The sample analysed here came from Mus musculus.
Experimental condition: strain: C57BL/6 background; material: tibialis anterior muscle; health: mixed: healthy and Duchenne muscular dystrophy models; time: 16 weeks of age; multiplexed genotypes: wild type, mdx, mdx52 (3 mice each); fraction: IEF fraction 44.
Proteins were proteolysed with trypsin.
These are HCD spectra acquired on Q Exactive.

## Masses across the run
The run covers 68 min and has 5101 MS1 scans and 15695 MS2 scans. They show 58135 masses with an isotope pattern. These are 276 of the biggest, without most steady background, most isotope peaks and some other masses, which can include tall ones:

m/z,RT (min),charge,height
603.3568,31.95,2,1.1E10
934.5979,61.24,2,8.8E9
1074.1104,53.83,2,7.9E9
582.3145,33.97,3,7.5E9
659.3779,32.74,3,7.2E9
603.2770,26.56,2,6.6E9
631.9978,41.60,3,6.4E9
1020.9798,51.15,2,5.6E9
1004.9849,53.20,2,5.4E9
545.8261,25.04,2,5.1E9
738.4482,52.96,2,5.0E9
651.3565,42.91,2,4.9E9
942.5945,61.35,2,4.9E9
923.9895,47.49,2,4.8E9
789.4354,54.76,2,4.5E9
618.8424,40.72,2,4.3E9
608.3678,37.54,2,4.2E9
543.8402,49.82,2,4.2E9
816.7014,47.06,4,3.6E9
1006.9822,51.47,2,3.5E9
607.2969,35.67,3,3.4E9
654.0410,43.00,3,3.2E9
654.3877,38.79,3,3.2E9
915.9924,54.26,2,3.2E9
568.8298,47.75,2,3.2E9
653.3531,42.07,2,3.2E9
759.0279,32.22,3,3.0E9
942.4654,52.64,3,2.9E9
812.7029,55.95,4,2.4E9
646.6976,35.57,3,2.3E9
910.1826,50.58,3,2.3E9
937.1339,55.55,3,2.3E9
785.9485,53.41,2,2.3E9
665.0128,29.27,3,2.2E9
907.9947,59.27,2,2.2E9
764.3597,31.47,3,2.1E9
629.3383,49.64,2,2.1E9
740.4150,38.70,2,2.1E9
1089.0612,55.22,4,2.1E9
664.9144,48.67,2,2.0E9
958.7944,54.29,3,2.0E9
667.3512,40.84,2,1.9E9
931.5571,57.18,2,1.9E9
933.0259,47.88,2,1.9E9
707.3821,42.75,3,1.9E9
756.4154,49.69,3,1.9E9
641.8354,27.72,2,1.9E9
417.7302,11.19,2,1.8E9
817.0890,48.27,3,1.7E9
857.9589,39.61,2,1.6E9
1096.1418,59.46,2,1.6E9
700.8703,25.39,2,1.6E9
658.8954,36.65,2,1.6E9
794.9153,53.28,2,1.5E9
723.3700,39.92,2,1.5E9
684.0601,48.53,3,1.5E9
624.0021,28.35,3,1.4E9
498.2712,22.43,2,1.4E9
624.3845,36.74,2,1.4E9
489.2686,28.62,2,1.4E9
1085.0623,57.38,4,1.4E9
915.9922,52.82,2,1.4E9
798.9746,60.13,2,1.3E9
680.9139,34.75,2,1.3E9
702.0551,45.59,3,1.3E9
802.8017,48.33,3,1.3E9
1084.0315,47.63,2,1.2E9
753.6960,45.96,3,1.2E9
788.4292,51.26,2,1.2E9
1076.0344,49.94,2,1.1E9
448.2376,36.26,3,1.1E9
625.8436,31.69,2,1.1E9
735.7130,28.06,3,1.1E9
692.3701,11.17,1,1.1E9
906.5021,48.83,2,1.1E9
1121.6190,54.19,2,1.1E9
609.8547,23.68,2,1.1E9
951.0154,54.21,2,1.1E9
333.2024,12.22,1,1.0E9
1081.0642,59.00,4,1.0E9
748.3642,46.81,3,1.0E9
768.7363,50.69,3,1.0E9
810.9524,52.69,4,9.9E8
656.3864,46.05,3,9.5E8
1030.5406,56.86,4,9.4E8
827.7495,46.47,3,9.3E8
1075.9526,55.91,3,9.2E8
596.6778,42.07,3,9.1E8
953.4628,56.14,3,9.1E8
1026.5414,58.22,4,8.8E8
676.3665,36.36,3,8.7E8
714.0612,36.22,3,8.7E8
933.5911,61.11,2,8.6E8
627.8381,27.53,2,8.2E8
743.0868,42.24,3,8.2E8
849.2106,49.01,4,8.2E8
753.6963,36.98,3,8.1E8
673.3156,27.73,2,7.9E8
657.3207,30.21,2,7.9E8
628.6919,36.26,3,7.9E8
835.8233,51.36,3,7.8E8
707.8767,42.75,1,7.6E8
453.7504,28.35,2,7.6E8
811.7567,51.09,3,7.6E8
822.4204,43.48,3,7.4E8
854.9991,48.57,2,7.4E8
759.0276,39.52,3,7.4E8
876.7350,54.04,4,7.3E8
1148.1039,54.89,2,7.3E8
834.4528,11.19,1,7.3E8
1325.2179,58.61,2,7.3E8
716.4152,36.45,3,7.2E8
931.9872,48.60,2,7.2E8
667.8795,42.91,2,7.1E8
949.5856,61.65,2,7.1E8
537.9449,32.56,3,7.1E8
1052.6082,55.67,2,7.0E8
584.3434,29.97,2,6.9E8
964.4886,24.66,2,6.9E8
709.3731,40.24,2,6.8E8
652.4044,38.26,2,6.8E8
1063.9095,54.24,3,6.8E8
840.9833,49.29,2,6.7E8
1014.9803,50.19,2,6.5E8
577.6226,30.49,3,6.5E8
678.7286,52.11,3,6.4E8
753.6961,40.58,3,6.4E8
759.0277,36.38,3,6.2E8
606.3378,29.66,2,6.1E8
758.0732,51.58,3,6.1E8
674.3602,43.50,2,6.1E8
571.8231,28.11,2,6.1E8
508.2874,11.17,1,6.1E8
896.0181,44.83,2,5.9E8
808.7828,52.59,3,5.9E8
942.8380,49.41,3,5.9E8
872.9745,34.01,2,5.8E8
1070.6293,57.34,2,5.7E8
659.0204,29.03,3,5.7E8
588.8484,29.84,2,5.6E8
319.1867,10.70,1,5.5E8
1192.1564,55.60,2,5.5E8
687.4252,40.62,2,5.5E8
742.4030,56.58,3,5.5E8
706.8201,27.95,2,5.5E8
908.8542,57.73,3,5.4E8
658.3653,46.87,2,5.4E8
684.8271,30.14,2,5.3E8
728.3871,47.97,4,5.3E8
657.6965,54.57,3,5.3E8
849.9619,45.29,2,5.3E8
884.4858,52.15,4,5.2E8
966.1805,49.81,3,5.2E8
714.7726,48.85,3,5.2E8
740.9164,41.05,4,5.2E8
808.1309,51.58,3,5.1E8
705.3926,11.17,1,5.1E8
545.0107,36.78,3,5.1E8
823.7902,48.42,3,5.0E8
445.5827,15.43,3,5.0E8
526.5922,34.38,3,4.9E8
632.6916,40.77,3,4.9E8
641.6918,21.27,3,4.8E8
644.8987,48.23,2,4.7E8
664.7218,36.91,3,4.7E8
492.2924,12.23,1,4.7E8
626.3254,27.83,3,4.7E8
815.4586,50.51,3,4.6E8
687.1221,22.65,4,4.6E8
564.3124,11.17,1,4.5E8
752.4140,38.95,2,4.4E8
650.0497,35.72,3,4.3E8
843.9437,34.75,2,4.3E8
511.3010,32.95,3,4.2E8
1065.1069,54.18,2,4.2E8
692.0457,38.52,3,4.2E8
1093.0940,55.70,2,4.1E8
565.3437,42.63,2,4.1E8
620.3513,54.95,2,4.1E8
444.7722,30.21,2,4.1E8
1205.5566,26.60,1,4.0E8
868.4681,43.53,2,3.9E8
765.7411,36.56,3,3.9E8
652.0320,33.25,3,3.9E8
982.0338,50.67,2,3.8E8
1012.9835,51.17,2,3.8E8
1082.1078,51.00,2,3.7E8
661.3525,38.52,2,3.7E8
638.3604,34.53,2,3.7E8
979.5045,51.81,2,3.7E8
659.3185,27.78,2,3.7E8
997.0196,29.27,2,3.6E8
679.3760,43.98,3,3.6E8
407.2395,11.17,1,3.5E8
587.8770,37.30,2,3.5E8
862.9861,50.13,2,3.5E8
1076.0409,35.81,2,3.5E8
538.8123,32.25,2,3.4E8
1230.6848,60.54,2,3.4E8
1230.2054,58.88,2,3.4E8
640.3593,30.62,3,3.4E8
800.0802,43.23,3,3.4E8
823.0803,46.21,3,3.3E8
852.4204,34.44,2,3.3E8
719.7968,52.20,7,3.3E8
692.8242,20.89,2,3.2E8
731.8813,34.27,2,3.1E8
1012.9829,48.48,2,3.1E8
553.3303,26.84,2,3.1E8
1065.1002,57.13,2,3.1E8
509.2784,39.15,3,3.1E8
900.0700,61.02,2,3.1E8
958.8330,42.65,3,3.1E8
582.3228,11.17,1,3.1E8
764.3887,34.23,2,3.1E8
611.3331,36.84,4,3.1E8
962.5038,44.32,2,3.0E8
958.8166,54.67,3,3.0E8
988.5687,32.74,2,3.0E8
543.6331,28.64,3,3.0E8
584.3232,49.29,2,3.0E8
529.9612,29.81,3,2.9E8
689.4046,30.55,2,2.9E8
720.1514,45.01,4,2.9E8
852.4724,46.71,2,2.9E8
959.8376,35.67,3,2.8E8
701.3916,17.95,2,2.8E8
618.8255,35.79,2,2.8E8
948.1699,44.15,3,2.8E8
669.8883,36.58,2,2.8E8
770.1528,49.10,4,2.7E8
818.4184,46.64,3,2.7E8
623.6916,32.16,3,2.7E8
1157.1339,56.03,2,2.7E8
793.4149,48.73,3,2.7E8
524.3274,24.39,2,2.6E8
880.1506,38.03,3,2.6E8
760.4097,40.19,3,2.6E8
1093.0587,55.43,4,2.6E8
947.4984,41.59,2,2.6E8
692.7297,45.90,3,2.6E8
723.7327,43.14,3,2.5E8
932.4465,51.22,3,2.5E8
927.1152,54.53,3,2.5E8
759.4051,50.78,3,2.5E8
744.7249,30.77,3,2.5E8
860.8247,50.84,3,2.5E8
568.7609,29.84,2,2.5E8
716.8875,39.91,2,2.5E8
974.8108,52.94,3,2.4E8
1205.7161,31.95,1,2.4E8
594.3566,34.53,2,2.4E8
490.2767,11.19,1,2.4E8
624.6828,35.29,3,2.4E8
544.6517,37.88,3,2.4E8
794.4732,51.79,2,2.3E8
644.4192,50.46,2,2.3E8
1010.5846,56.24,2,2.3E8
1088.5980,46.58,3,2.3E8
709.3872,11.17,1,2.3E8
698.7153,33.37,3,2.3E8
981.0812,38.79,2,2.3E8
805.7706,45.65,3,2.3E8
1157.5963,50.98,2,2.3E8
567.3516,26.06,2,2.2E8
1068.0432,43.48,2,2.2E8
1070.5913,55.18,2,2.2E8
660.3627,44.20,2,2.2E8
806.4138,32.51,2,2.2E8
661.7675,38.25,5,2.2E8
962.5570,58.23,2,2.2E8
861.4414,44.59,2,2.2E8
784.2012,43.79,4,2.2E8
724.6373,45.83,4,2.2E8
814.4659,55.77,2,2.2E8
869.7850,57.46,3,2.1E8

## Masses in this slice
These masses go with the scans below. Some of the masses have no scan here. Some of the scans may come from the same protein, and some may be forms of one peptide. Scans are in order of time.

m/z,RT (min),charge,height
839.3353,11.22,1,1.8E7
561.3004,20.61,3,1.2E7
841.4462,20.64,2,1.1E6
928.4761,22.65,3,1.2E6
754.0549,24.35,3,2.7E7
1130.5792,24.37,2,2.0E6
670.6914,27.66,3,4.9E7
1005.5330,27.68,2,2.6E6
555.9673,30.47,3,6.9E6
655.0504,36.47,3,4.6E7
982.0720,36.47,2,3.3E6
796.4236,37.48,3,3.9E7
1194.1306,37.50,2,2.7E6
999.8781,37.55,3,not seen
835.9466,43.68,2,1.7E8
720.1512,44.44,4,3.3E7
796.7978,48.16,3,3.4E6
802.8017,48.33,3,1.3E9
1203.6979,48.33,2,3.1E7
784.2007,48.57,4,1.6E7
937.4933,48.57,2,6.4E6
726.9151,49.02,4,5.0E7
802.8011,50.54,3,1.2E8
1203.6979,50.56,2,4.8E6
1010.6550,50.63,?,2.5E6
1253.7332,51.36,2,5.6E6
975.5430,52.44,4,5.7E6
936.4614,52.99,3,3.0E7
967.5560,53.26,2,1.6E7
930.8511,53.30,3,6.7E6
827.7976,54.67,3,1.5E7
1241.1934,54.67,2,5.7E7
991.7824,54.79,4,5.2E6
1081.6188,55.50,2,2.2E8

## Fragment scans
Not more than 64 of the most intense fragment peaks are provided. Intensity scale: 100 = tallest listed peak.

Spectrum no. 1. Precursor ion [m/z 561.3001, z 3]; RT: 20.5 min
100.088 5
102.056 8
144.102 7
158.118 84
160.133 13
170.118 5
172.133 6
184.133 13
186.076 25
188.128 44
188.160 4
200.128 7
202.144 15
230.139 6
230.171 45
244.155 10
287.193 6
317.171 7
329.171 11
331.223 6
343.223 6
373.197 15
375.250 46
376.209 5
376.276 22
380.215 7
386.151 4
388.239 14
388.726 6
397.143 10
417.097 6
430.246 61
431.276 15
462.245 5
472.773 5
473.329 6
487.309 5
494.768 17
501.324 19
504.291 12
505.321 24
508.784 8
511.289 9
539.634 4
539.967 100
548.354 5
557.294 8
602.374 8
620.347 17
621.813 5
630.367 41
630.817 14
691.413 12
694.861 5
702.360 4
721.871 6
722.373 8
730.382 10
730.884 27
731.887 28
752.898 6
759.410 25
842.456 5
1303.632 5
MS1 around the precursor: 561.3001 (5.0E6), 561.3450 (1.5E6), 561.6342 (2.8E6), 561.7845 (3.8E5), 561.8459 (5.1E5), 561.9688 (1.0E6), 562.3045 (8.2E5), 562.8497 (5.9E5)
Fragment annotation: 102.056 E immonium; 230.171 whole tag; 244.155 y2-H2O 2+; 287.193 b1; 376.276 y1; 380.215 y4-NH3 2+; 388.239 b2; 388.726 y4 2+; 430.246 y5-CH4SO 2+; 462.245 y5 2+; 473.329 a3; 487.309 y2-H2O; 501.324 b3; 505.321 y2; 539.967 precursor-CH4SO 3+; 602.374 a4; 620.347 y3; 630.367 b4; 759.410 b5
Match: (tmt)-GTLEEM(ox)RDEK(tmt) [confident]

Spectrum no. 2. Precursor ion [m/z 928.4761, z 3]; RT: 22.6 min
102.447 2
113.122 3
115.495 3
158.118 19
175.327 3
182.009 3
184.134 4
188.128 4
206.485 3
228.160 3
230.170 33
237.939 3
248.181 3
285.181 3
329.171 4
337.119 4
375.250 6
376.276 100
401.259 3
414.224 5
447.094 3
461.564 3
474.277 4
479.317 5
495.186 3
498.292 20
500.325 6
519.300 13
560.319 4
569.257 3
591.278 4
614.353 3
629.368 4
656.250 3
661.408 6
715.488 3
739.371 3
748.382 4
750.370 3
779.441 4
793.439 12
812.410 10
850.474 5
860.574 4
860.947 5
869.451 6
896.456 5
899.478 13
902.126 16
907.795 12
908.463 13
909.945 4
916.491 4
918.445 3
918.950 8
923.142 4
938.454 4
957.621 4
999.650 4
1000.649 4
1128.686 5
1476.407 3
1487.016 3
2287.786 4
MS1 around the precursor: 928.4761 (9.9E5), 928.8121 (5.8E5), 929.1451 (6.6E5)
Fragment annotation: 230.170 whole tag; 376.276 y1; 474.277 y2-NH3; 500.325 b4 2+; 629.368 b6 2+; 661.408 y4; 715.488 b2; 812.410 b9 2+; 860.947 b10 2+; 909.945 b11-NH3 2+; 918.445 b11 2+; 938.454 b12-NH3 2+; 999.650 b4; 1000.649 b4 isotope; 1128.686 b5
Match: (tmt)-QK(tmt)QREEQAEPDGTEVADK(tmt) with a calcium ion in place of two protons (+37.947 Da); the site is not settled [probable]

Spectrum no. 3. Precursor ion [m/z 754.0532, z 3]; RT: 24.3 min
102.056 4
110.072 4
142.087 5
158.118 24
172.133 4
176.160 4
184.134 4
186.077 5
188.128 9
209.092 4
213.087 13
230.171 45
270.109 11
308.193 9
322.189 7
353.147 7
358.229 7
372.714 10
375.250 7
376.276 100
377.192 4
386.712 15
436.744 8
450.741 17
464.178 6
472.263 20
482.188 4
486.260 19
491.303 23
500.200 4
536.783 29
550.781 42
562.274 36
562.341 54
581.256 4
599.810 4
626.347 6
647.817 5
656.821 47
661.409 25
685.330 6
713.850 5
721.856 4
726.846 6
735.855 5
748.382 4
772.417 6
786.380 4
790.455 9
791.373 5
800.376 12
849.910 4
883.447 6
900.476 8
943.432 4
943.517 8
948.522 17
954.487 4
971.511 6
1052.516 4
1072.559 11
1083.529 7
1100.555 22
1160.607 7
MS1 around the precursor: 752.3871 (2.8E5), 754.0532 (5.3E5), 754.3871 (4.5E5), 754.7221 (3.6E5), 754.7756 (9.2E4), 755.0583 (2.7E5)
Relative to scan 2, the neutral mass is about 523.27 Da lighter. Shared peaks include scan 2's y1 and y4. Moved by the same mass, divided by the ion's charge: scan 2's b9 2+ to 550.781 (b7 2+ here), b11 2+ to 656.821 (b9 2+ here).
Fragment annotation: 102.056 E immonium; 213.087 int PD; 230.171 whole tag; 270.109 int PDG; 322.189 b3 2+; 358.229 b1; 376.276 y1; 386.712 b4 2+; 450.741 b5 2+; 486.260 b6 2+; 491.303 y2; 500.200 int PDGTE; 550.781 b7 2+; 562.341 y3; 626.347 b3-NH3; 647.817 b9-H2O 2+; 656.821 b9 2+; 661.409 y4; 685.330 b10 2+; 726.846 b11-H2O 2+; 735.855 b11 2+; 748.382 precursor-NH3 3+; 772.417 b4; 790.455 y5; 791.373 b12-H2O 2+; 800.376 b12 2+; 849.910 b13 2+; 883.447 b5-NH3; 900.476 b5; 943.517 a6; 948.522 y7; 954.487 b6-NH3; 971.511 b6; 1072.559 a7; 1083.529 b7-NH3; 1100.555 b7; 1160.607 y9
Match: (tmt)-QREEQAEPDGTEVADK(tmt) [confident]

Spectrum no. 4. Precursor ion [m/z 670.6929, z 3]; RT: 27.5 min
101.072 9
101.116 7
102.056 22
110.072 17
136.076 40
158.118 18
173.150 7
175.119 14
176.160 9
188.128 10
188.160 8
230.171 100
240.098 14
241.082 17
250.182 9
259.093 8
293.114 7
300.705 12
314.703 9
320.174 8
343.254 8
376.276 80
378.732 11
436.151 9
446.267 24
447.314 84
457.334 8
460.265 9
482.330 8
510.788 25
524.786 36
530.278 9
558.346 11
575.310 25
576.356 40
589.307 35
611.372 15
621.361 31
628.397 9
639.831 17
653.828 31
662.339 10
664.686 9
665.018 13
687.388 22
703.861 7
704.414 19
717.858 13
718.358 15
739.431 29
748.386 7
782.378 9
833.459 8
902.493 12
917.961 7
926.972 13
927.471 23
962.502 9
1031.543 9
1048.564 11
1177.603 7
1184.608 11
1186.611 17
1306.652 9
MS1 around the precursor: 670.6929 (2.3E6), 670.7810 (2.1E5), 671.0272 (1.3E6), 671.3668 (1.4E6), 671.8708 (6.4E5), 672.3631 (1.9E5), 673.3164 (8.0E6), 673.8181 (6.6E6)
Fragment annotation: 101.072 Q immonium; 102.056 E immonium; 136.076 Y immonium; 230.171 whole tag; 241.082 int EE-H2O; 250.182 b2 2+; 259.093 int EE; 293.114 int YE; 314.703 b3 2+; 343.254 b1; 376.276 y1; 378.732 b4 2+; 447.314 y2; 460.265 b5 2+; 482.330 b2-NH3; 524.786 b6 2+; 558.346 y3-H2O; 576.356 y3; 589.307 b7 2+; 611.372 b3-NH3; 628.397 b3; 653.828 b8 2+; 664.686 precursor-H2O 3+; 665.018 precursor-NH3 3+; 687.388 y4-NH3; 704.414 y4; 717.858 b9 2+; 718.358 b9 2+ isotope; 739.431 b4-NH3; 782.378 b10 2+; 833.459 y5; 902.493 b5-NH3; 962.502 y6; 1031.543 b6-NH3; 1048.564 b6; 1177.603 b7; 1306.652 b8
Match: (tmt)-LREQYEEEQEAK(tmt) [confident]

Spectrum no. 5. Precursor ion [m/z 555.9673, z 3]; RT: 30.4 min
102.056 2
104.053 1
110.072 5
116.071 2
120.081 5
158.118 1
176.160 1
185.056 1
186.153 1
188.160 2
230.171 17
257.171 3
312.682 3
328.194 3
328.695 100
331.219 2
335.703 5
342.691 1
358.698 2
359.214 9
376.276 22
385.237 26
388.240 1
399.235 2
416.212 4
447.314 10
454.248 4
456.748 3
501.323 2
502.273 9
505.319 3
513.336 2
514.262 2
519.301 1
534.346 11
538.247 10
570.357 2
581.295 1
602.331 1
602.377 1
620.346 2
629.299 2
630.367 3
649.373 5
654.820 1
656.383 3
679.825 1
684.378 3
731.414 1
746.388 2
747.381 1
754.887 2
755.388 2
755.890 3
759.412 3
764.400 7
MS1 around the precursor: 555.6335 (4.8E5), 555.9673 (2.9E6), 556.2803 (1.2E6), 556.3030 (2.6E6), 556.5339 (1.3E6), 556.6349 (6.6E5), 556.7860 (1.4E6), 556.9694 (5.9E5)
Relative to scan 1, this peptide measures about 16.00 Da lighter. Recurring here: scan 1's b2, b3, b4, b5, y1, y2 and y3. Shifted by that mass, divided by the ion's charge: that scan's y5 2+ to 454.248.
Fragment annotation: 102.056 E immonium; 104.053 M immonium; 230.171 whole tag; 376.276 y1; 388.240 b2; 454.248 y5 2+; 501.323 b3; 505.319 y2; 581.295 b8 2+; 602.331 y3-H2O; 620.346 y3; 630.367 b4; 731.414 a5; 759.412 b5
Match: (tmt)-GTLEEMRDEK(tmt) [probable]

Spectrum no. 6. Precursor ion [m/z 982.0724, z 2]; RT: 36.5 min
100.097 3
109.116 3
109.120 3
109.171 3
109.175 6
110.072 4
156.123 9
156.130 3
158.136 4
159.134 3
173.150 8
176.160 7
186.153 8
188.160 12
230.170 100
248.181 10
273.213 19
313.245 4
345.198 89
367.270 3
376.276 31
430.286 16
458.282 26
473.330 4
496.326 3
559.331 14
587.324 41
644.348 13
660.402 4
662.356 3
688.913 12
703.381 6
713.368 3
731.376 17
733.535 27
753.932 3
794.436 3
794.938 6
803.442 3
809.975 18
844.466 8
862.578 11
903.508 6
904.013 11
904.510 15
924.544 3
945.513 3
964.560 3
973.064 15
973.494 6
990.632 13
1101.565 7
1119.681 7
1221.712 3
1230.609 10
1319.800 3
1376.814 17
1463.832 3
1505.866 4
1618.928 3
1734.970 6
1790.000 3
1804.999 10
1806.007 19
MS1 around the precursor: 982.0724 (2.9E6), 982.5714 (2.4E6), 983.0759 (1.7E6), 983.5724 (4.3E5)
Fragment annotation: 230.170 whole tag; 345.198 b1; 376.276 y1; 430.286 a2; 458.282 b2; 559.331 a3; 587.324 b3; 644.348 b4; 660.402 y7 2+; 688.913 y8 2+; 703.381 a5; 713.368 b5-H2O; 731.376 b5; 733.535 y2; 794.436 b10 2+; 794.938 b10 2+ isotope; 809.975 y10 2+; 844.466 b6; 862.578 y3; 973.064 precursor-H2O 2+; 990.632 y4; 1101.565 b8; 1119.681 y5; 1230.609 b9; 1319.800 y7; 1376.814 y8; 1505.866 y9; 1618.928 y10
Match: (tmt)-DLEGSLEQEK(tmt)K(tmt) [confident]

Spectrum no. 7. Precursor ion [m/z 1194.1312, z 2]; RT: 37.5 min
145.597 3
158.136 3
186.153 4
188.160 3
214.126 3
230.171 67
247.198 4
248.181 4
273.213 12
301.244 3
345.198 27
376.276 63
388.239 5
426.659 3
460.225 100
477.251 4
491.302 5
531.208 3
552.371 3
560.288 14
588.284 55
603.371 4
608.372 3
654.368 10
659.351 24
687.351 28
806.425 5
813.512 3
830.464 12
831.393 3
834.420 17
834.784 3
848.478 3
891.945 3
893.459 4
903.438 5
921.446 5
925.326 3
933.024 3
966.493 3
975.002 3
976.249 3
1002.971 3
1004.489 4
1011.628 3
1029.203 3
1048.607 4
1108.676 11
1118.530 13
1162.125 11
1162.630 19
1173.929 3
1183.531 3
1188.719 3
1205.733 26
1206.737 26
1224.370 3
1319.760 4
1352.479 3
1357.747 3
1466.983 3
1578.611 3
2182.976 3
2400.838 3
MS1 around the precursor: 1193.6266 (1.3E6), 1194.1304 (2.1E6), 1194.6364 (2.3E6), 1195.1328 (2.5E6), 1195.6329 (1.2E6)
Fragment annotation: 230.171 whole tag; 345.198 b1; 376.276 y1; 460.225 b2; 491.302 y2; 552.371 int PPK(tmt); 560.288 a3; 588.284 b3; 654.368 y3; 687.351 b4; 806.425 a5; 830.464 int PPK(tmt)YD; 834.420 b5; 893.459 a6; 903.438 b6-H2O; 921.446 b6; 1004.489 b7-CH4SO; 1011.628 y4; 1108.676 y5; 1118.530 b8-CH4SO; 1162.125 precursor-CH4SO 2+; 1162.630 precursor-CH4SO 2+ isotope; 1205.733 y6; 1206.737 y6 isotope; 1319.760 y7
Match: (tmt)-DDQVFSM(ox)NPPK(tmt)YDK(tmt) [confident]

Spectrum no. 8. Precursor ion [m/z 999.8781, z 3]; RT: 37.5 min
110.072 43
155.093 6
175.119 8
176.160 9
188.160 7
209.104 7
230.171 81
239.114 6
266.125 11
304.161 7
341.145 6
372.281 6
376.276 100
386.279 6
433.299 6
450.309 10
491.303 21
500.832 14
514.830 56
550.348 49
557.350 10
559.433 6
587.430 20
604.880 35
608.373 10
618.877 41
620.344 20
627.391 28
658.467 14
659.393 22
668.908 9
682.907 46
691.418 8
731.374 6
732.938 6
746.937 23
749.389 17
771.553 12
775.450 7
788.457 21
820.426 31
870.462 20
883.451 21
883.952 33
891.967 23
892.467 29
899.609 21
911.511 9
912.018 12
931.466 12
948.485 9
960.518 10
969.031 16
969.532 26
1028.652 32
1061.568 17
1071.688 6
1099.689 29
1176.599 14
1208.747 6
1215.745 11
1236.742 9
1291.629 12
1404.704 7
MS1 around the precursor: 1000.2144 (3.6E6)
Fragment annotation: 110.072 H immonium; 209.104 int AH; 230.171 whole tag; 266.125 int HQ; 376.276 y1; 386.279 b3 2+; 450.309 b4 2+; 491.303 y2; 514.830 b5 2+; 550.348 b6 2+; 559.433 a1; 587.430 b1; 618.877 b7 2+; 620.344 y3; 658.467 b2; 682.907 b8 2+; 731.374 y4-H2O; 746.937 b9 2+; 749.389 y4; 771.553 b3; 788.457 b10-H2O 2+; 820.426 y5; 899.609 b4; 911.511 b12 2+; 912.018 b12 2+ isotope; 931.466 y6-NH3; 948.485 y6; 960.518 b13-NH3 2+; 969.031 b13 2+; 969.532 b13 2+ isotope; 1028.652 b5; 1061.568 y7; 1071.688 a6; 1099.689 b6; 1176.599 y8; 1208.747 a7; 1236.742 b7; 1291.629 y9; 1404.704 y10
Match: (tmt)-K(tmt)ALQEAHQQTLDDLQAEEDK(tmt) [confident]

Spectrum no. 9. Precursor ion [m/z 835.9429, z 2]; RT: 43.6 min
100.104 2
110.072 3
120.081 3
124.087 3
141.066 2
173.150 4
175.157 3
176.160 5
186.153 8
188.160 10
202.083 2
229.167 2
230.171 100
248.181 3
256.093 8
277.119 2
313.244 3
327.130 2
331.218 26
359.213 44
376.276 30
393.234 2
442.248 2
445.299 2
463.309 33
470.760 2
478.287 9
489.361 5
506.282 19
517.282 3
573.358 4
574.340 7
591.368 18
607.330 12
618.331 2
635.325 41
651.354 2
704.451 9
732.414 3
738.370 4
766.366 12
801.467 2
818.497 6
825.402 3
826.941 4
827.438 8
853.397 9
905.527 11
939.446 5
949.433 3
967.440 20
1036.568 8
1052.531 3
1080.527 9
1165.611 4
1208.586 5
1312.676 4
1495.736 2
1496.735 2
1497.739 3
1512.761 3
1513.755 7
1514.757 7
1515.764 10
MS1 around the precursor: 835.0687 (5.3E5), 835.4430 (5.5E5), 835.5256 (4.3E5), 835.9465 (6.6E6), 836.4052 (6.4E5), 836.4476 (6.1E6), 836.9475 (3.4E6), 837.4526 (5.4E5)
Fragment annotation: 120.081 F immonium; 202.083 int SN; 230.171 whole tag; 277.119 int FE; 331.218 a1; 359.213 b1; 376.276 y1; 445.299 y2-H2O; 463.309 y2; 478.287 a2; 506.282 b2; 573.358 y3-H2O; 574.340 y3-NH3; 591.368 y3; 607.330 a3; 635.325 b3; 704.451 y4; 738.370 a4; 766.366 b4; 801.467 y5-NH3; 818.497 y5; 825.402 a5; 826.941 precursor-H2O 2+; 827.438 precursor-NH3 2+; 853.397 b5; 905.527 y6; 939.446 a6; 949.433 b6-H2O; 967.440 b6; 1036.568 y7; 1052.531 a7; 1080.527 b7; 1165.611 y8; 1208.586 b8; 1312.676 y9
Match: (tmt)-EFEMSNLQSK(tmt) [confident]

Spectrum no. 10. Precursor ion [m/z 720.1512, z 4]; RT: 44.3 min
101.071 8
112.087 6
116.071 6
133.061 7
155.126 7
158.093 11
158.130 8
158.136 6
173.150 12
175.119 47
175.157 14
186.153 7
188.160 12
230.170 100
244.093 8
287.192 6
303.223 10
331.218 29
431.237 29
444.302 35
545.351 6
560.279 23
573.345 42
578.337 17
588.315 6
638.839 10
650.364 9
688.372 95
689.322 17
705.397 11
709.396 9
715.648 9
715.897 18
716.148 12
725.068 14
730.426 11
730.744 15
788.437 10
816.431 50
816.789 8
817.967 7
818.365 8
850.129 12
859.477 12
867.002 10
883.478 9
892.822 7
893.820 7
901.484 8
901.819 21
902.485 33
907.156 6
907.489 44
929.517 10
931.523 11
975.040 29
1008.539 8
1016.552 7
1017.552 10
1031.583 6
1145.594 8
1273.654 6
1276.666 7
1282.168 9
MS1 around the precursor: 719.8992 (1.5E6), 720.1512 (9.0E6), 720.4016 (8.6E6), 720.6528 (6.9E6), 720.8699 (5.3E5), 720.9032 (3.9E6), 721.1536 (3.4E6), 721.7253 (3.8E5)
Fragment annotation: 101.071 Q immonium; 112.087 R-NH3 immonium; 158.093 y1-NH3; 175.119 y1; 230.170 whole tag; 244.093 int DQ; 303.223 a1; 331.218 b1; 431.237 y3; 444.302 b2; 545.351 a3; 560.279 y4; 573.345 b3; 578.337 y10 3+; 588.315 y7 2+; 638.839 y8 2+; 650.364 y12 3+; 688.372 b4; 689.322 y5; 715.648 precursor-H2O 4+; 715.897 precursor-NH3 4+; 716.148 precursor-NH3 4+ isotope; 730.426 b13 3+; 730.744 y14 3+; 788.437 a5; 816.431 b5; 818.365 y6; 867.002 y10 2+; 929.517 b6; 931.523 y11 2+; 975.040 y12 2+; 1016.552 b7; 1031.583 y13 2+; 1145.594 b8; 1276.666 y8
Match: (tmt)-TLEDQLSEVK(tmt)TK(tmt)EEEQQR [confident]

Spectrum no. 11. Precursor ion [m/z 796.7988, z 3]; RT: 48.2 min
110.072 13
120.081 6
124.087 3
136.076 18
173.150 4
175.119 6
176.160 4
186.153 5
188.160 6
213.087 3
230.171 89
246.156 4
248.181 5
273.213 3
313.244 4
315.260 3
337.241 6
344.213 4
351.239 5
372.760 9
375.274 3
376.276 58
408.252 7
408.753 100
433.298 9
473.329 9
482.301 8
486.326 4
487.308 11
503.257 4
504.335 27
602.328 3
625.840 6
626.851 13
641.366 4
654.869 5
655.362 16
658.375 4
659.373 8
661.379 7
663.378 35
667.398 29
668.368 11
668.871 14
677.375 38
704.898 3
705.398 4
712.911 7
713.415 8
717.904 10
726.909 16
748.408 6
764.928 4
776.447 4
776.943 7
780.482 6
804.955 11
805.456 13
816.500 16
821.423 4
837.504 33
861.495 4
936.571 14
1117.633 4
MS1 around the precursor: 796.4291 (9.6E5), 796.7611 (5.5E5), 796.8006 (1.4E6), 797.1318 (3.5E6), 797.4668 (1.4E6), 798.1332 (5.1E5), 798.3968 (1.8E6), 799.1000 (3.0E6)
Fragment annotation: 136.076 Y immonium; 213.087 int DP; 230.171 whole tag; 344.213 b1; 351.239 b2 2+; 376.276 y1; 408.753 b3 2+; 486.326 y2-H2O; 487.308 y2-NH3; 504.335 y2; 626.851 b7 2+; 667.398 y3; 668.368 b8-H2O 2+; 668.871 b8-H2O 2+ isotope; 677.375 b8 2+; 717.904 b9-H2O 2+; 726.909 b9 2+; 776.447 b10 2+; 776.943 b10 2+ isotope; 780.482 y4; 804.955 b11 2+; 805.456 b11 2+ isotope; 816.500 b3; 837.504 y5; 861.495 b12 2+; 936.571 y6
Match: (tmt)-NK(tmt)DPLN(-nh3)ETVVGLYQK(tmt) [likely]

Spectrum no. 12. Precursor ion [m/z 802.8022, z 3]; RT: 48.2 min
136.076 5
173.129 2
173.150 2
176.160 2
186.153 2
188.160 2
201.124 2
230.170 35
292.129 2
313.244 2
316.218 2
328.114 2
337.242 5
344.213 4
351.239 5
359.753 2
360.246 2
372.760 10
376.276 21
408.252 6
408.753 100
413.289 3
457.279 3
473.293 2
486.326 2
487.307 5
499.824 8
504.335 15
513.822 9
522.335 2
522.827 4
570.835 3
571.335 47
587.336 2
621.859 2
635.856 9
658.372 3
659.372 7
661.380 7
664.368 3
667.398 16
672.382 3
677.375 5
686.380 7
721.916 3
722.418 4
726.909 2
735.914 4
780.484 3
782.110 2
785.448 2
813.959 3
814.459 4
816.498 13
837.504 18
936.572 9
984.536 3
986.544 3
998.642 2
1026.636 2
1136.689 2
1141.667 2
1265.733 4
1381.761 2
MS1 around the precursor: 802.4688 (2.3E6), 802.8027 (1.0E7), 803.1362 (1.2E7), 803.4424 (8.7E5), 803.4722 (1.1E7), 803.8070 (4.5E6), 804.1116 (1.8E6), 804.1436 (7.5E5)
Fragment annotation: 136.076 Y immonium; 173.129 int TV-CO; 201.124 int TV; 230.170 whole tag; 292.129 int YQ; 316.218 a1; 344.213 b1; 351.239 b2 2+; 376.276 y1; 408.753 b3 2+; 457.279 b4 2+; 473.293 int K(tmt)D; 486.326 y2-H2O; 487.307 y2-NH3; 504.335 y2; 513.822 b5 2+; 571.335 b6 2+; 635.856 b7 2+; 667.398 y3; 677.375 b8-H2O 2+; 686.380 b8 2+; 726.909 b9-H2O 2+; 735.914 b9 2+; 780.484 y4; 785.448 b10 2+; 813.959 b11 2+; 814.459 b11 2+ isotope; 816.498 b3; 837.504 y5; 936.572 y6; 998.642 a5; 1026.636 b5; 1136.689 y8; 1141.667 b6; 1265.733 y9
Match: (tmt)-NK(tmt)DPLN(deam)ETVVGLYQK(tmt) [confident]

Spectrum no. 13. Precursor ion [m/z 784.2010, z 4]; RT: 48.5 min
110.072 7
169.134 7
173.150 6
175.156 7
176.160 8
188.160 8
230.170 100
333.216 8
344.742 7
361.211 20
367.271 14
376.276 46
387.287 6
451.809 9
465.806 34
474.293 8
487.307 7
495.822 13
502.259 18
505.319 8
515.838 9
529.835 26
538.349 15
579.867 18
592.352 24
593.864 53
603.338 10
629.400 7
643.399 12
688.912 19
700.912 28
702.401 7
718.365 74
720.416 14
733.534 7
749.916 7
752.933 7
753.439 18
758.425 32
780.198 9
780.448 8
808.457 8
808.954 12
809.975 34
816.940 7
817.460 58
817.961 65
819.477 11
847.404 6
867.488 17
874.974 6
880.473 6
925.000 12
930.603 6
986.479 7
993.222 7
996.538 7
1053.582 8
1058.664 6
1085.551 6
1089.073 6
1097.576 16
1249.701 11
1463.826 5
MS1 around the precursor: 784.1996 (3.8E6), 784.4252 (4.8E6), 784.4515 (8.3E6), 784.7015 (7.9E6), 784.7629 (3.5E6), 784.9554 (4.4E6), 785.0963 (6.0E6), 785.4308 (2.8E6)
Against scan 6, the neutral mass is about 1170.64 Da heavier. Recurring here: scan 6's y1, y2, y8 2+ and y10 2+.
Fragment annotation: 230.170 whole tag; 344.742 b2 2+; 367.271 y2 2+; 376.276 y1; 465.806 b4 2+; 487.307 y4-NH3 2+; 495.822 y4 2+; 529.835 b5 2+; 593.864 b6 2+; 643.399 b7 2+; 688.912 y8 2+; 700.912 b8 2+; 733.534 y2; 749.916 b9-NH3 2+; 753.439 y9 2+; 758.425 b9 2+; 809.975 y10 2+; 867.488 y11 2+; 925.000 y12 2+; 930.603 b4; 1058.664 b5
Match: (tmt)-TK(tmt)LEQQVDDLEGSLEQEK(tmt)K(tmt) [confident]

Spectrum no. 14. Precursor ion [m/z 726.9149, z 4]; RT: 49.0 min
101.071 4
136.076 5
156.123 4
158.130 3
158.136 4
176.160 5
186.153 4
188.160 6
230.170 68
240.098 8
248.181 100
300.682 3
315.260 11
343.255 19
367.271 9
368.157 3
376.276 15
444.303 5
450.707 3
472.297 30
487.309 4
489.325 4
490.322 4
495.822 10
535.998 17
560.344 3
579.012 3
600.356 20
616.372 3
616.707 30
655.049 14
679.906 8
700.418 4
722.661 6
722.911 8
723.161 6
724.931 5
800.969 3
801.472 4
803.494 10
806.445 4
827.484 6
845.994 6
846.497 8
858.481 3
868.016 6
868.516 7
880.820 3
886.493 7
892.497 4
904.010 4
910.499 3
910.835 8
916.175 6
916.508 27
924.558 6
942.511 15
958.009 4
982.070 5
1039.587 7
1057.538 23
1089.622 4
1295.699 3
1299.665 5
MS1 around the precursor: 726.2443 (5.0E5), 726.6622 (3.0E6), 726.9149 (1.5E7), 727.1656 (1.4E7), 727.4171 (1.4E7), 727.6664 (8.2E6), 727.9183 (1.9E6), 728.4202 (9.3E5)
Fragment annotation: 101.071 Q immonium; 230.170 whole tag; 367.271 y2 2+; 376.276 y1; 487.309 y4-NH3 2+; 495.822 y4 2+; 560.344 y5 2+; 679.906 y8-H2O 2+; 800.969 y10-H2O 2+; 801.472 y10-H2O 2+ isotope; 858.481 y11-H2O 2+
Match: TK(tmt)LEQQVDDLEGSLEQEK(tmt)K(tmt) [possible]

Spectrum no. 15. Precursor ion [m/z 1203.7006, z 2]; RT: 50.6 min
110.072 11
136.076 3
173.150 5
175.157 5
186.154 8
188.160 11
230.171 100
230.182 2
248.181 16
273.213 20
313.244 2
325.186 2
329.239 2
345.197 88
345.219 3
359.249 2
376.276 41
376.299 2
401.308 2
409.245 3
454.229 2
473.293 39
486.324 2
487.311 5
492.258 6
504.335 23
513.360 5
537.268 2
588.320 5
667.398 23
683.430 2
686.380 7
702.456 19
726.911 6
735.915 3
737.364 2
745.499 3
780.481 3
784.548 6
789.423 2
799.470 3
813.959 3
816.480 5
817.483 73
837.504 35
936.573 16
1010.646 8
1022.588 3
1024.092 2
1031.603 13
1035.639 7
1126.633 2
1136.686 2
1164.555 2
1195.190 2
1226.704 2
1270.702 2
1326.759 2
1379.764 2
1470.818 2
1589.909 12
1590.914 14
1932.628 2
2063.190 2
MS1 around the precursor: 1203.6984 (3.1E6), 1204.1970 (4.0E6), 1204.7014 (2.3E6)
The same neutral mass as scan 12, in a different charge state, but 2 min later. A modification may sit on another residue here, which would move the fragments between the two sites. The peaks in common include that scan's b11 2+, y1, y2, y3, y4, y5, y6 and y8.
Fragment annotation: 136.076 Y immonium; 230.171 whole tag; 325.186 int PLN; 345.197 b1; 359.249 y1-NH3; 376.276 y1; 454.229 int PLNE; 473.293 int K(tmt)D; 486.324 y2-H2O; 487.311 y2-NH3; 504.335 y2; 667.398 y3; 683.430 int K(tmt)DPL; 686.380 b8 2+; 702.456 b2; 726.911 b9-H2O 2+; 735.915 b9 2+; 780.481 y4; 799.470 b3-H2O; 813.959 b11 2+; 817.483 b3; 837.504 y5; 936.573 y6; 1022.588 y14-H2O 2+; 1031.603 y14 2+; 1035.639 y7; 1136.686 y8; 1195.190 precursor-NH3 2+; 1270.702 b7; 1379.764 y10; 1470.818 b9; 1589.909 y12; 1590.914 y12 isotope
Match: (tmt)-N(deam)K(tmt)DPLNETVVGLYQK(tmt) [confident]

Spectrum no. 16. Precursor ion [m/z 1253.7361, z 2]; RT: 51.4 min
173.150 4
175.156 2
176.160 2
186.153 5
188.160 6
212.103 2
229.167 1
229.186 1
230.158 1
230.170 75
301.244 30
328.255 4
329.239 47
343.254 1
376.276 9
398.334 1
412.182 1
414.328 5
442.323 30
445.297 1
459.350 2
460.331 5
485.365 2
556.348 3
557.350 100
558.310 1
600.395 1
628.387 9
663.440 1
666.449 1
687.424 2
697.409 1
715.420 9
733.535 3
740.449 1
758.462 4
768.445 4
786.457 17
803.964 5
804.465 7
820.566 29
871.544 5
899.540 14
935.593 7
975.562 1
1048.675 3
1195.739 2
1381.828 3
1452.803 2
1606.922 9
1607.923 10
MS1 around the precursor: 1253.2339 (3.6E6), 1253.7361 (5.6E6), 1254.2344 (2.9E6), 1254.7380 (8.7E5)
Fragment annotation: 230.170 whole tag; 301.244 a1; 329.239 b1; 376.276 y1; 412.182 int PEGQ; 414.328 a2; 442.323 b2; 445.297 int SK(tmt); 557.350 b3; 600.395 a4; 628.387 b4; 687.424 a5; 697.409 b5-H2O; 715.420 b5; 733.535 y2; 758.462 a6; 768.445 b6-H2O; 786.457 b6; 803.964 y10 2+; 804.465 y10 2+ isotope; 820.566 y3; 871.544 a7; 899.540 b7; 935.593 y4; 1048.675 y5; 1195.739 y6; 1606.922 y10; 1607.923 y10 isotope
Match: (tmt)-VLN(deam)ASAIPEGQFIDSK(tmt)K(tmt) at M+1 [probable]

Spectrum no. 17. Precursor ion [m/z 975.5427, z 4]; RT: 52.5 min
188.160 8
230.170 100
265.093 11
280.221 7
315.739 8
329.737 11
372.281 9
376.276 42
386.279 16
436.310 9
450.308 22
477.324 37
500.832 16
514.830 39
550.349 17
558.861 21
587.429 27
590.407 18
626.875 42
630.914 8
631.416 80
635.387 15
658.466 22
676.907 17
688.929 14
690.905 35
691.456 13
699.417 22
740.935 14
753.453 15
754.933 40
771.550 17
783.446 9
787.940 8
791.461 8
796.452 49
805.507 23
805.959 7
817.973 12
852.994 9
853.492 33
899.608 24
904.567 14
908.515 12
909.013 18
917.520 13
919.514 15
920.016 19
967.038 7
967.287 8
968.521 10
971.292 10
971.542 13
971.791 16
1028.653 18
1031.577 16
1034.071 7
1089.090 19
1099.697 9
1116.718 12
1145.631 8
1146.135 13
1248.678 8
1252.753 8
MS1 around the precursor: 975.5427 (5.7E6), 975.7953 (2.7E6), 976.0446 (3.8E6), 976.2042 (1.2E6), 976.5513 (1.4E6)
Compared with scan 8, this peptide measures about 901.53 Da heavier. Shared peaks include that scan's b3 2+, b4, b4 2+, b5, b5 2+, b6, b6 2+ and y1.
Fragment annotation: 230.170 whole tag; 329.737 b2 2+; 376.276 y1; 386.279 b3 2+; 450.308 b4 2+; 477.324 y2; 514.830 b5 2+; 550.349 b6 2+; 587.429 b1; 590.407 y3; 626.875 b7 2+; 631.416 y7 2+; 658.466 b2; 688.929 y8 2+; 690.905 b8 2+; 691.456 y4; 753.453 y9 2+; 754.933 b9 2+; 771.550 b3; 796.452 b10-H2O 2+; 805.507 y5; 817.973 y10 2+; 852.994 b11-H2O 2+; 853.492 y11 2+; 899.608 b4; 904.567 y6; 908.515 y12-H2O 2+; 909.013 y12-NH3 2+; 917.520 y12 2+; 919.514 b12 2+; 920.016 b12 2+ isotope; 968.521 b13-NH3 2+; 971.292 precursor-NH3 4+; 971.542 precursor-NH3 4+ isotope; 971.791 precursor-NH3 4+ 2nd isotope; 1028.653 b5; 1031.577 y14 2+; 1089.090 y15 2+; 1099.697 b6; 1145.631 y16 2+; 1146.135 y16 2+ isotope; 1252.753 b7
Match: (tmt)-K(tmt)ALQEAH(ox)QQTLDDLQAEEDK(tmt)VNTLTK(tmt) [probable]

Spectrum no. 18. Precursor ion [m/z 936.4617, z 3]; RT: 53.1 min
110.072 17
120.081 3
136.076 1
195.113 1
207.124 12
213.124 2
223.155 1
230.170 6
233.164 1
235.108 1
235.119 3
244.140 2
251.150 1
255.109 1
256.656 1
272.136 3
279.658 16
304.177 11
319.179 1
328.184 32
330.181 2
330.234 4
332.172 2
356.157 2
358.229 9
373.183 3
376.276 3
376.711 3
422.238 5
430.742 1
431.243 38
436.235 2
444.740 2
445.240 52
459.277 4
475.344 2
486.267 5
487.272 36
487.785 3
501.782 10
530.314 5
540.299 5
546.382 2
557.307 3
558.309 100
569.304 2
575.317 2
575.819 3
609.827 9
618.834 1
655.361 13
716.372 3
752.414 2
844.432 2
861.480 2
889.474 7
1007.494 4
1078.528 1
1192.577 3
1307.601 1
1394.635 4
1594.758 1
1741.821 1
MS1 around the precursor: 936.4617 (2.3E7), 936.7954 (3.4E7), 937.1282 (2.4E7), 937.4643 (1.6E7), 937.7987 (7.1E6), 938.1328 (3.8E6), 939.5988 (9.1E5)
Fragment annotation: 110.072 H immonium; 120.081 F immonium; 136.076 Y immonium; 195.113 int PP; 207.124 int PH-CO; 223.155 int HI-CO; 230.170 whole tag; 235.108 int FS; 235.119 int PH; 251.150 int HI; 255.109 y2-NH3; 272.136 y2; 330.234 a1; 332.172 int PPH; 356.157 y3-NH3; 358.229 b1; 373.183 y3; 436.235 b6-H2O 2+; 445.240 b6 2+; 459.277 a2; 486.267 y4; 487.272 b2; 501.782 b7 2+; 530.314 a3; 540.299 b3-H2O; 558.309 b3; 569.304 y5-CH4SO; 575.317 b8 2+; 575.819 b8 2+ isotope; 609.827 b9-H2O 2+; 618.834 b9 2+; 655.361 b4; 716.372 y6-CH4SO; 752.414 b5; 844.432 y7-CH4SO; 861.480 a6; 889.474 b6; 1007.494 y8-CH4SO; 1078.528 y9-CH4SO; 1192.577 y10-CH4SO; 1307.601 y11-CH4SO; 1394.635 y12-CH4SO; 1594.758 y14-CH4SO; 1741.821 y15-CH4SO
Match: (tmt)-QEAPPHIFSISDNAYQFM(ox)LTD(-h2o)R [probable]

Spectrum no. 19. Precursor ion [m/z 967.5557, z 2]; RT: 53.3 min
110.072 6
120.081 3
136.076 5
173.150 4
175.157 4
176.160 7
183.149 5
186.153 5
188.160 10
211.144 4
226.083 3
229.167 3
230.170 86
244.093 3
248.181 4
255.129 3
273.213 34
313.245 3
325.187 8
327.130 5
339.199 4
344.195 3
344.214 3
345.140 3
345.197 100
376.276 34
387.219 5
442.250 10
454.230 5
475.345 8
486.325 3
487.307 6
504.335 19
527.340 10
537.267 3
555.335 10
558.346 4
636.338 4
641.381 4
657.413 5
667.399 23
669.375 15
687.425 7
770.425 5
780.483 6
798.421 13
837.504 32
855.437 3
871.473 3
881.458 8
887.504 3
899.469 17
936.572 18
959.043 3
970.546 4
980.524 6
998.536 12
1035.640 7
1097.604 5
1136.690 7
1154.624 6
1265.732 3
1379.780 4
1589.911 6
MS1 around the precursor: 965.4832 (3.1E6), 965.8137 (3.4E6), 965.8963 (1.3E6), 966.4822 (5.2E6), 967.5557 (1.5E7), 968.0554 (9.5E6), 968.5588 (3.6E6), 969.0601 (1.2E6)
Against scan 12, this peptide measures about 472.29 Da lighter. The peaks in common include that scan's y1, y2, y3, y4, y5, y6, y8 and y9. Shifted by that mass: that scan's b6 to 669.375 (b4 here).
Fragment annotation: 136.076 Y immonium; 183.149 int PL-CO; 211.144 int PL; 226.083 int NE-H2O; 230.170 whole tag; 244.093 int NE; 325.187 int PLN; 327.130 int NET-H2O; 345.140 int NET; 345.197 b1; 376.276 y1; 442.250 b2; 454.230 int PLNE; 486.325 y2-H2O; 487.307 y2-NH3; 504.335 y2; 527.340 a3; 555.335 b3; 641.381 a4; 667.399 y3; 669.375 b4; 770.425 a5; 780.483 y4; 798.421 b5; 837.504 y5; 871.473 a6; 881.458 b6-H2O; 899.469 b6; 936.572 y6; 959.043 precursor-NH3 2+; 970.546 a7; 980.524 b7-H2O; 998.536 b7; 1035.640 y7; 1097.604 b8; 1136.690 y8; 1154.624 b9; 1265.732 y9; 1379.780 y10; 1589.911 y12
Match: (tmt)-DPLNETVVGLYQK(tmt) [confident]

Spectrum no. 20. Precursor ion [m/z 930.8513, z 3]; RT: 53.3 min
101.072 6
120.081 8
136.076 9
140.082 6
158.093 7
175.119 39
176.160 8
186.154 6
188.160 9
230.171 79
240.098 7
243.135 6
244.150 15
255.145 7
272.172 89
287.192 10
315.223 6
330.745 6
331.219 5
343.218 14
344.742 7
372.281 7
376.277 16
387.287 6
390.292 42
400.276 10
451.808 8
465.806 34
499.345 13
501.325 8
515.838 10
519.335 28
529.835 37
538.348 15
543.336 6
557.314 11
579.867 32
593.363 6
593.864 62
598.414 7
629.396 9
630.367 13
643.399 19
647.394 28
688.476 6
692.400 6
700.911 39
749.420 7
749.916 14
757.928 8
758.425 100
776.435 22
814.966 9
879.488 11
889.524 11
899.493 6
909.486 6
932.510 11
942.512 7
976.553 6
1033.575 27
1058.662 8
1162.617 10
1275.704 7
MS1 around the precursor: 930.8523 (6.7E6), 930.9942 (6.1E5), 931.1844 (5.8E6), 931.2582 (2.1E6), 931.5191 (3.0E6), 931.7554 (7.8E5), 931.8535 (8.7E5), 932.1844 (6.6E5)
Compared with scan 13, the neutral mass is about 343.24 Da lighter. Recurring here: that scan's b4 2+, b5, b5 2+, b6 2+, b7 2+, b8 2+, b9 2+ and y1.
Fragment annotation: 101.072 Q immonium; 230.171 whole tag; 243.135 int LE; 331.219 b1; 344.742 b2 2+; 376.277 y1; 465.806 b4 2+; 501.325 y2-H2O; 519.335 y2; 529.835 b5 2+; 593.864 b6 2+; 630.367 y3-NH3; 643.399 b7 2+; 647.394 y3; 688.476 b2; 692.400 b8-NH3 2+; 700.911 b8 2+; 749.420 b9-H2O 2+; 749.916 b9-NH3 2+; 758.425 b9 2+; 776.435 y4; 814.966 b10 2+; 879.488 b11 2+; 889.524 y5; 899.493 b12-NH3 2+; 942.512 b13-H2O 2+; 976.553 y6; 1033.575 y7; 1058.662 b5; 1162.617 y8; 1275.704 y9
Match: (tmt)-TK(tmt)LEQQVDDLEGSLEQE(me)K(tmt) [probable]

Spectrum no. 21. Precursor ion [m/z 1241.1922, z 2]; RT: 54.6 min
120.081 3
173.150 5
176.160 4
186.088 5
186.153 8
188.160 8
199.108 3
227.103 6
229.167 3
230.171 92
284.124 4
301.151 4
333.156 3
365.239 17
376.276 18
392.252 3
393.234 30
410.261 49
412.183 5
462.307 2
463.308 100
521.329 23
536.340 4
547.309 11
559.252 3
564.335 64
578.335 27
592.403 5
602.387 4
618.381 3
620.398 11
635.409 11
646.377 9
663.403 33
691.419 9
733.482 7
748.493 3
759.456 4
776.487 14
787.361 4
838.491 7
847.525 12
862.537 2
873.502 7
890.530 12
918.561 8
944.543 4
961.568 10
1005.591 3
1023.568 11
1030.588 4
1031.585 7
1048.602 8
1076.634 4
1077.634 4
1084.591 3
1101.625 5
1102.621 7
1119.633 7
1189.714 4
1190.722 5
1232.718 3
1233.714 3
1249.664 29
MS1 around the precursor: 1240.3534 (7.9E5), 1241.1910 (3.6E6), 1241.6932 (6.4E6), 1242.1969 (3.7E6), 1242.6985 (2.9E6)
Fragment annotation: 120.081 F immonium; 186.088 int NA; 199.108 int PE-CO; 227.103 int PE; 230.171 whole tag; 284.124 int PEG; 333.156 int GQF; 365.239 a1; 376.276 y1; 393.234 b1; 412.183 int PEGQ; 463.308 y2; 559.252 int PEGQF; 578.335 y3; 635.409 a3; 646.377 b3-NH3; 663.403 b3; 691.419 y4; 748.493 a4; 759.456 b4-NH3; 776.487 b4; 838.491 y5; 862.537 a5; 873.502 b5-NH3; 890.530 b5; 944.543 b6-NH3; 961.568 b6; 1023.568 y7; 1030.588 b7-H2O; 1048.602 b7; 1101.625 b8-H2O; 1102.621 b8-H2O isotope; 1119.633 b8; 1232.718 b9; 1233.714 b9 isotope; 1249.664 y9
Match: (tmt)-YR(cit)ILNASAIPEGQFIDSK(tmt) [probable]

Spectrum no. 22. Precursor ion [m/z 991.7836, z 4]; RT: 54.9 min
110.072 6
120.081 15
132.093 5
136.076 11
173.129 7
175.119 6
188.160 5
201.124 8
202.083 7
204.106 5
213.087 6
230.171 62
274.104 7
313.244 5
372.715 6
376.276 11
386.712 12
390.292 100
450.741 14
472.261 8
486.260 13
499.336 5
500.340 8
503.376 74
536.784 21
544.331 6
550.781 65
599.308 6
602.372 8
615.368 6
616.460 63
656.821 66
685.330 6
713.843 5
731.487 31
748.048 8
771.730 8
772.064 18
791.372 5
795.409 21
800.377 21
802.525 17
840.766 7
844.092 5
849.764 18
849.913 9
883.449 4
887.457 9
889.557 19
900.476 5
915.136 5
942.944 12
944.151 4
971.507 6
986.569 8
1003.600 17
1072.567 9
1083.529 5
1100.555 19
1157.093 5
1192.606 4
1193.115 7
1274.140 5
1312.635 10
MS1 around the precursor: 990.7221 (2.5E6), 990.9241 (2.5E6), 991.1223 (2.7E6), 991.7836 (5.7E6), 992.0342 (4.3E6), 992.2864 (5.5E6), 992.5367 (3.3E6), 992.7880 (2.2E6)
Fragment annotation: no ion series assigned
Match: unidentified

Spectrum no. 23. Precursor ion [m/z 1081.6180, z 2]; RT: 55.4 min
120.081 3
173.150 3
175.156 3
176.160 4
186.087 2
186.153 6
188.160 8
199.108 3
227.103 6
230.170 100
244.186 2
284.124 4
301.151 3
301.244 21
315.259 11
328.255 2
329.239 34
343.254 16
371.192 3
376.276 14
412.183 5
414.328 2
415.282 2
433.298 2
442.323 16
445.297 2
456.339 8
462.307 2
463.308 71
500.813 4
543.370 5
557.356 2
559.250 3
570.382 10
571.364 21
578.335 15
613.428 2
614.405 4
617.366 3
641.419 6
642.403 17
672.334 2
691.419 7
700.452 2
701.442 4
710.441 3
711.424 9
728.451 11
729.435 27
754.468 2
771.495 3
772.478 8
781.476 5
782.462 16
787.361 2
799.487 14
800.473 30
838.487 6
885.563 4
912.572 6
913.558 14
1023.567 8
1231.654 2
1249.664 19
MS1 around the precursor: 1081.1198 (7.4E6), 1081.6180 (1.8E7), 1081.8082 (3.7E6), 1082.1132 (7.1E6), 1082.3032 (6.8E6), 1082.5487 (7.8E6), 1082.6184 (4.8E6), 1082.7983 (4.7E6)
Fragment annotation: 120.081 F immonium; 186.087 int NA; 199.108 int PE-CO; 227.103 int PE; 230.170 whole tag; 284.124 int PEG; 315.259 a1; 343.254 b1; 376.276 y1; 412.183 int PEGQ; 445.297 y2-H2O; 456.339 b2; 463.308 y2; 559.250 int PEGQF; 570.382 b3; 578.335 y3; 613.428 a4; 641.419 b4; 672.334 int PEGQFI; 691.419 y4; 700.452 a5; 710.441 b5-H2O; 711.424 b5-NH3; 728.451 b5; 771.495 a6; 781.476 b6-H2O; 782.462 b6-NH3; 799.487 b6; 838.487 y5; 912.572 b7; 1023.567 y7; 1231.654 y9-H2O; 1249.664 y9
Match: (tmt)-ILNASAIPEGQFIDSK(tmt) at M+1 [probable]

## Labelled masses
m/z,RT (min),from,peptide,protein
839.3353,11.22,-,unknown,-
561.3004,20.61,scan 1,(tmt)-GTLEEM(ox)RDEK(tmt),Myh4
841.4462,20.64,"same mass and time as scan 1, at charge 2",(tmt)-GTLEEM(ox)RDEK(tmt),Myh4
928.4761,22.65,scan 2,"(tmt)-QK(tmt)QREEQAEPDGTEVADK(tmt), carrying a calcium ion in place of two protons (+37.947 Da) at an undetermined site",Myh4 (or a close relative)
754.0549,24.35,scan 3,(tmt)-QREEQAEPDGTEVADK(tmt),Myh4 (or a close relative)
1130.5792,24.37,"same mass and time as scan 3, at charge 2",(tmt)-QREEQAEPDGTEVADK(tmt),Myh4 (or a close relative)
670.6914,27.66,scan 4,(tmt)-LREQYEEEQEAK(tmt),Myh4 (or a close relative)
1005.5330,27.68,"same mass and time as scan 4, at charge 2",(tmt)-LREQYEEEQEAK(tmt),Myh4 (or a close relative)
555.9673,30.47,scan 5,(tmt)-GTLEEMRDEK(tmt),Myh4
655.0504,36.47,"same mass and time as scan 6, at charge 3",(tmt)-DLEGSLEQEK(tmt)K(tmt),Myh4 (or a close relative)
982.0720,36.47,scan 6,(tmt)-DLEGSLEQEK(tmt)K(tmt),Myh4 (or a close relative)
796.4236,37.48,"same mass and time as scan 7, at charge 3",(tmt)-DDQVFSM(ox)NPPK(tmt)YDK(tmt),Myh4
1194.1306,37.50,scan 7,(tmt)-DDQVFSM(ox)NPPK(tmt)YDK(tmt),Myh4
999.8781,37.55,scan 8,(tmt)-K(tmt)ALQEAHQQTLDDLQAEEDK(tmt),Myh4 (or a close relative)
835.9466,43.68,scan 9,(tmt)-EFEMSNLQSK(tmt),Myh4 (or a close relative)
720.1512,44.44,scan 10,(tmt)-TLEDQLSEVK(tmt)TK(tmt)EEEQQR,Myh4
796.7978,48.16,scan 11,(tmt)-NK(tmt)DPLN(-nh3)ETVVGLYQK(tmt) (uncertain),"Myh4 (or a close relative), if the peptide is right"
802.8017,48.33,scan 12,(tmt)-NK(tmt)DPLN(deam)ETVVGLYQK(tmt),Myh4 (or a close relative)
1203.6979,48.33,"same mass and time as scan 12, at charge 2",(tmt)-NK(tmt)DPLN(deam)ETVVGLYQK(tmt),Myh4 (or a close relative)
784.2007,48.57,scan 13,(tmt)-TK(tmt)LEQQVDDLEGSLEQEK(tmt)K(tmt),Myh4 (or a close relative)
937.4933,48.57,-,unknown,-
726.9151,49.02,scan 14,TK(tmt)LEQQVDDLEGSLEQEK(tmt)K(tmt) (only a guess),"Myh4 (or a close relative), if the peptide is right"
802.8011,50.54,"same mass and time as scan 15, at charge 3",(tmt)-N(deam)K(tmt)DPLNETVVGLYQK(tmt),Myh4 (or a close relative)
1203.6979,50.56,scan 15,(tmt)-N(deam)K(tmt)DPLNETVVGLYQK(tmt),Myh4 (or a close relative)
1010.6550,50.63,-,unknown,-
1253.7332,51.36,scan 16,(tmt)-VLN(deam)ASAIPEGQFIDSK(tmt)K(tmt) at M+1,Myh4 (or a close relative)
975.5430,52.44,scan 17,(tmt)-K(tmt)ALQEAH(ox)QQTLDDLQAEEDK(tmt)VNTLTK(tmt),Myh4 (or a close relative)
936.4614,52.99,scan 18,(tmt)-QEAPPHIFSISDNAYQFM(ox)LTD(-h2o)R,Myh4 (or a close relative)
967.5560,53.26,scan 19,(tmt)-DPLNETVVGLYQK(tmt),Myh4 (or a close relative)
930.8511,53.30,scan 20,(tmt)-TK(tmt)LEQQVDDLEGSLEQE(me)K(tmt),Myh4 (or a close relative)
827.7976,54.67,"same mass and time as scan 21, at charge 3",(tmt)-YR(cit)ILNASAIPEGQFIDSK(tmt),a variant or close relative of Myh4
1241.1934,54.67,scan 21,(tmt)-YR(cit)ILNASAIPEGQFIDSK(tmt),a variant or close relative of Myh4
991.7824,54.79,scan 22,unknown,-
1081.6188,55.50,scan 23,(tmt)-ILNASAIPEGQFIDSK(tmt) at M+1,a variant or close relative of Myh4

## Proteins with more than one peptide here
- Scans 1, 2, 3, 4, 5, 6, 7, 8, 9, 10, 12, 13, 15, 16, 17, 18, 19, 20, 21 and 23: 18 peptides of Myosin-4 (Myh4, Q5SX39) or of its close relatives. Scans 11 and 14 may belong here too.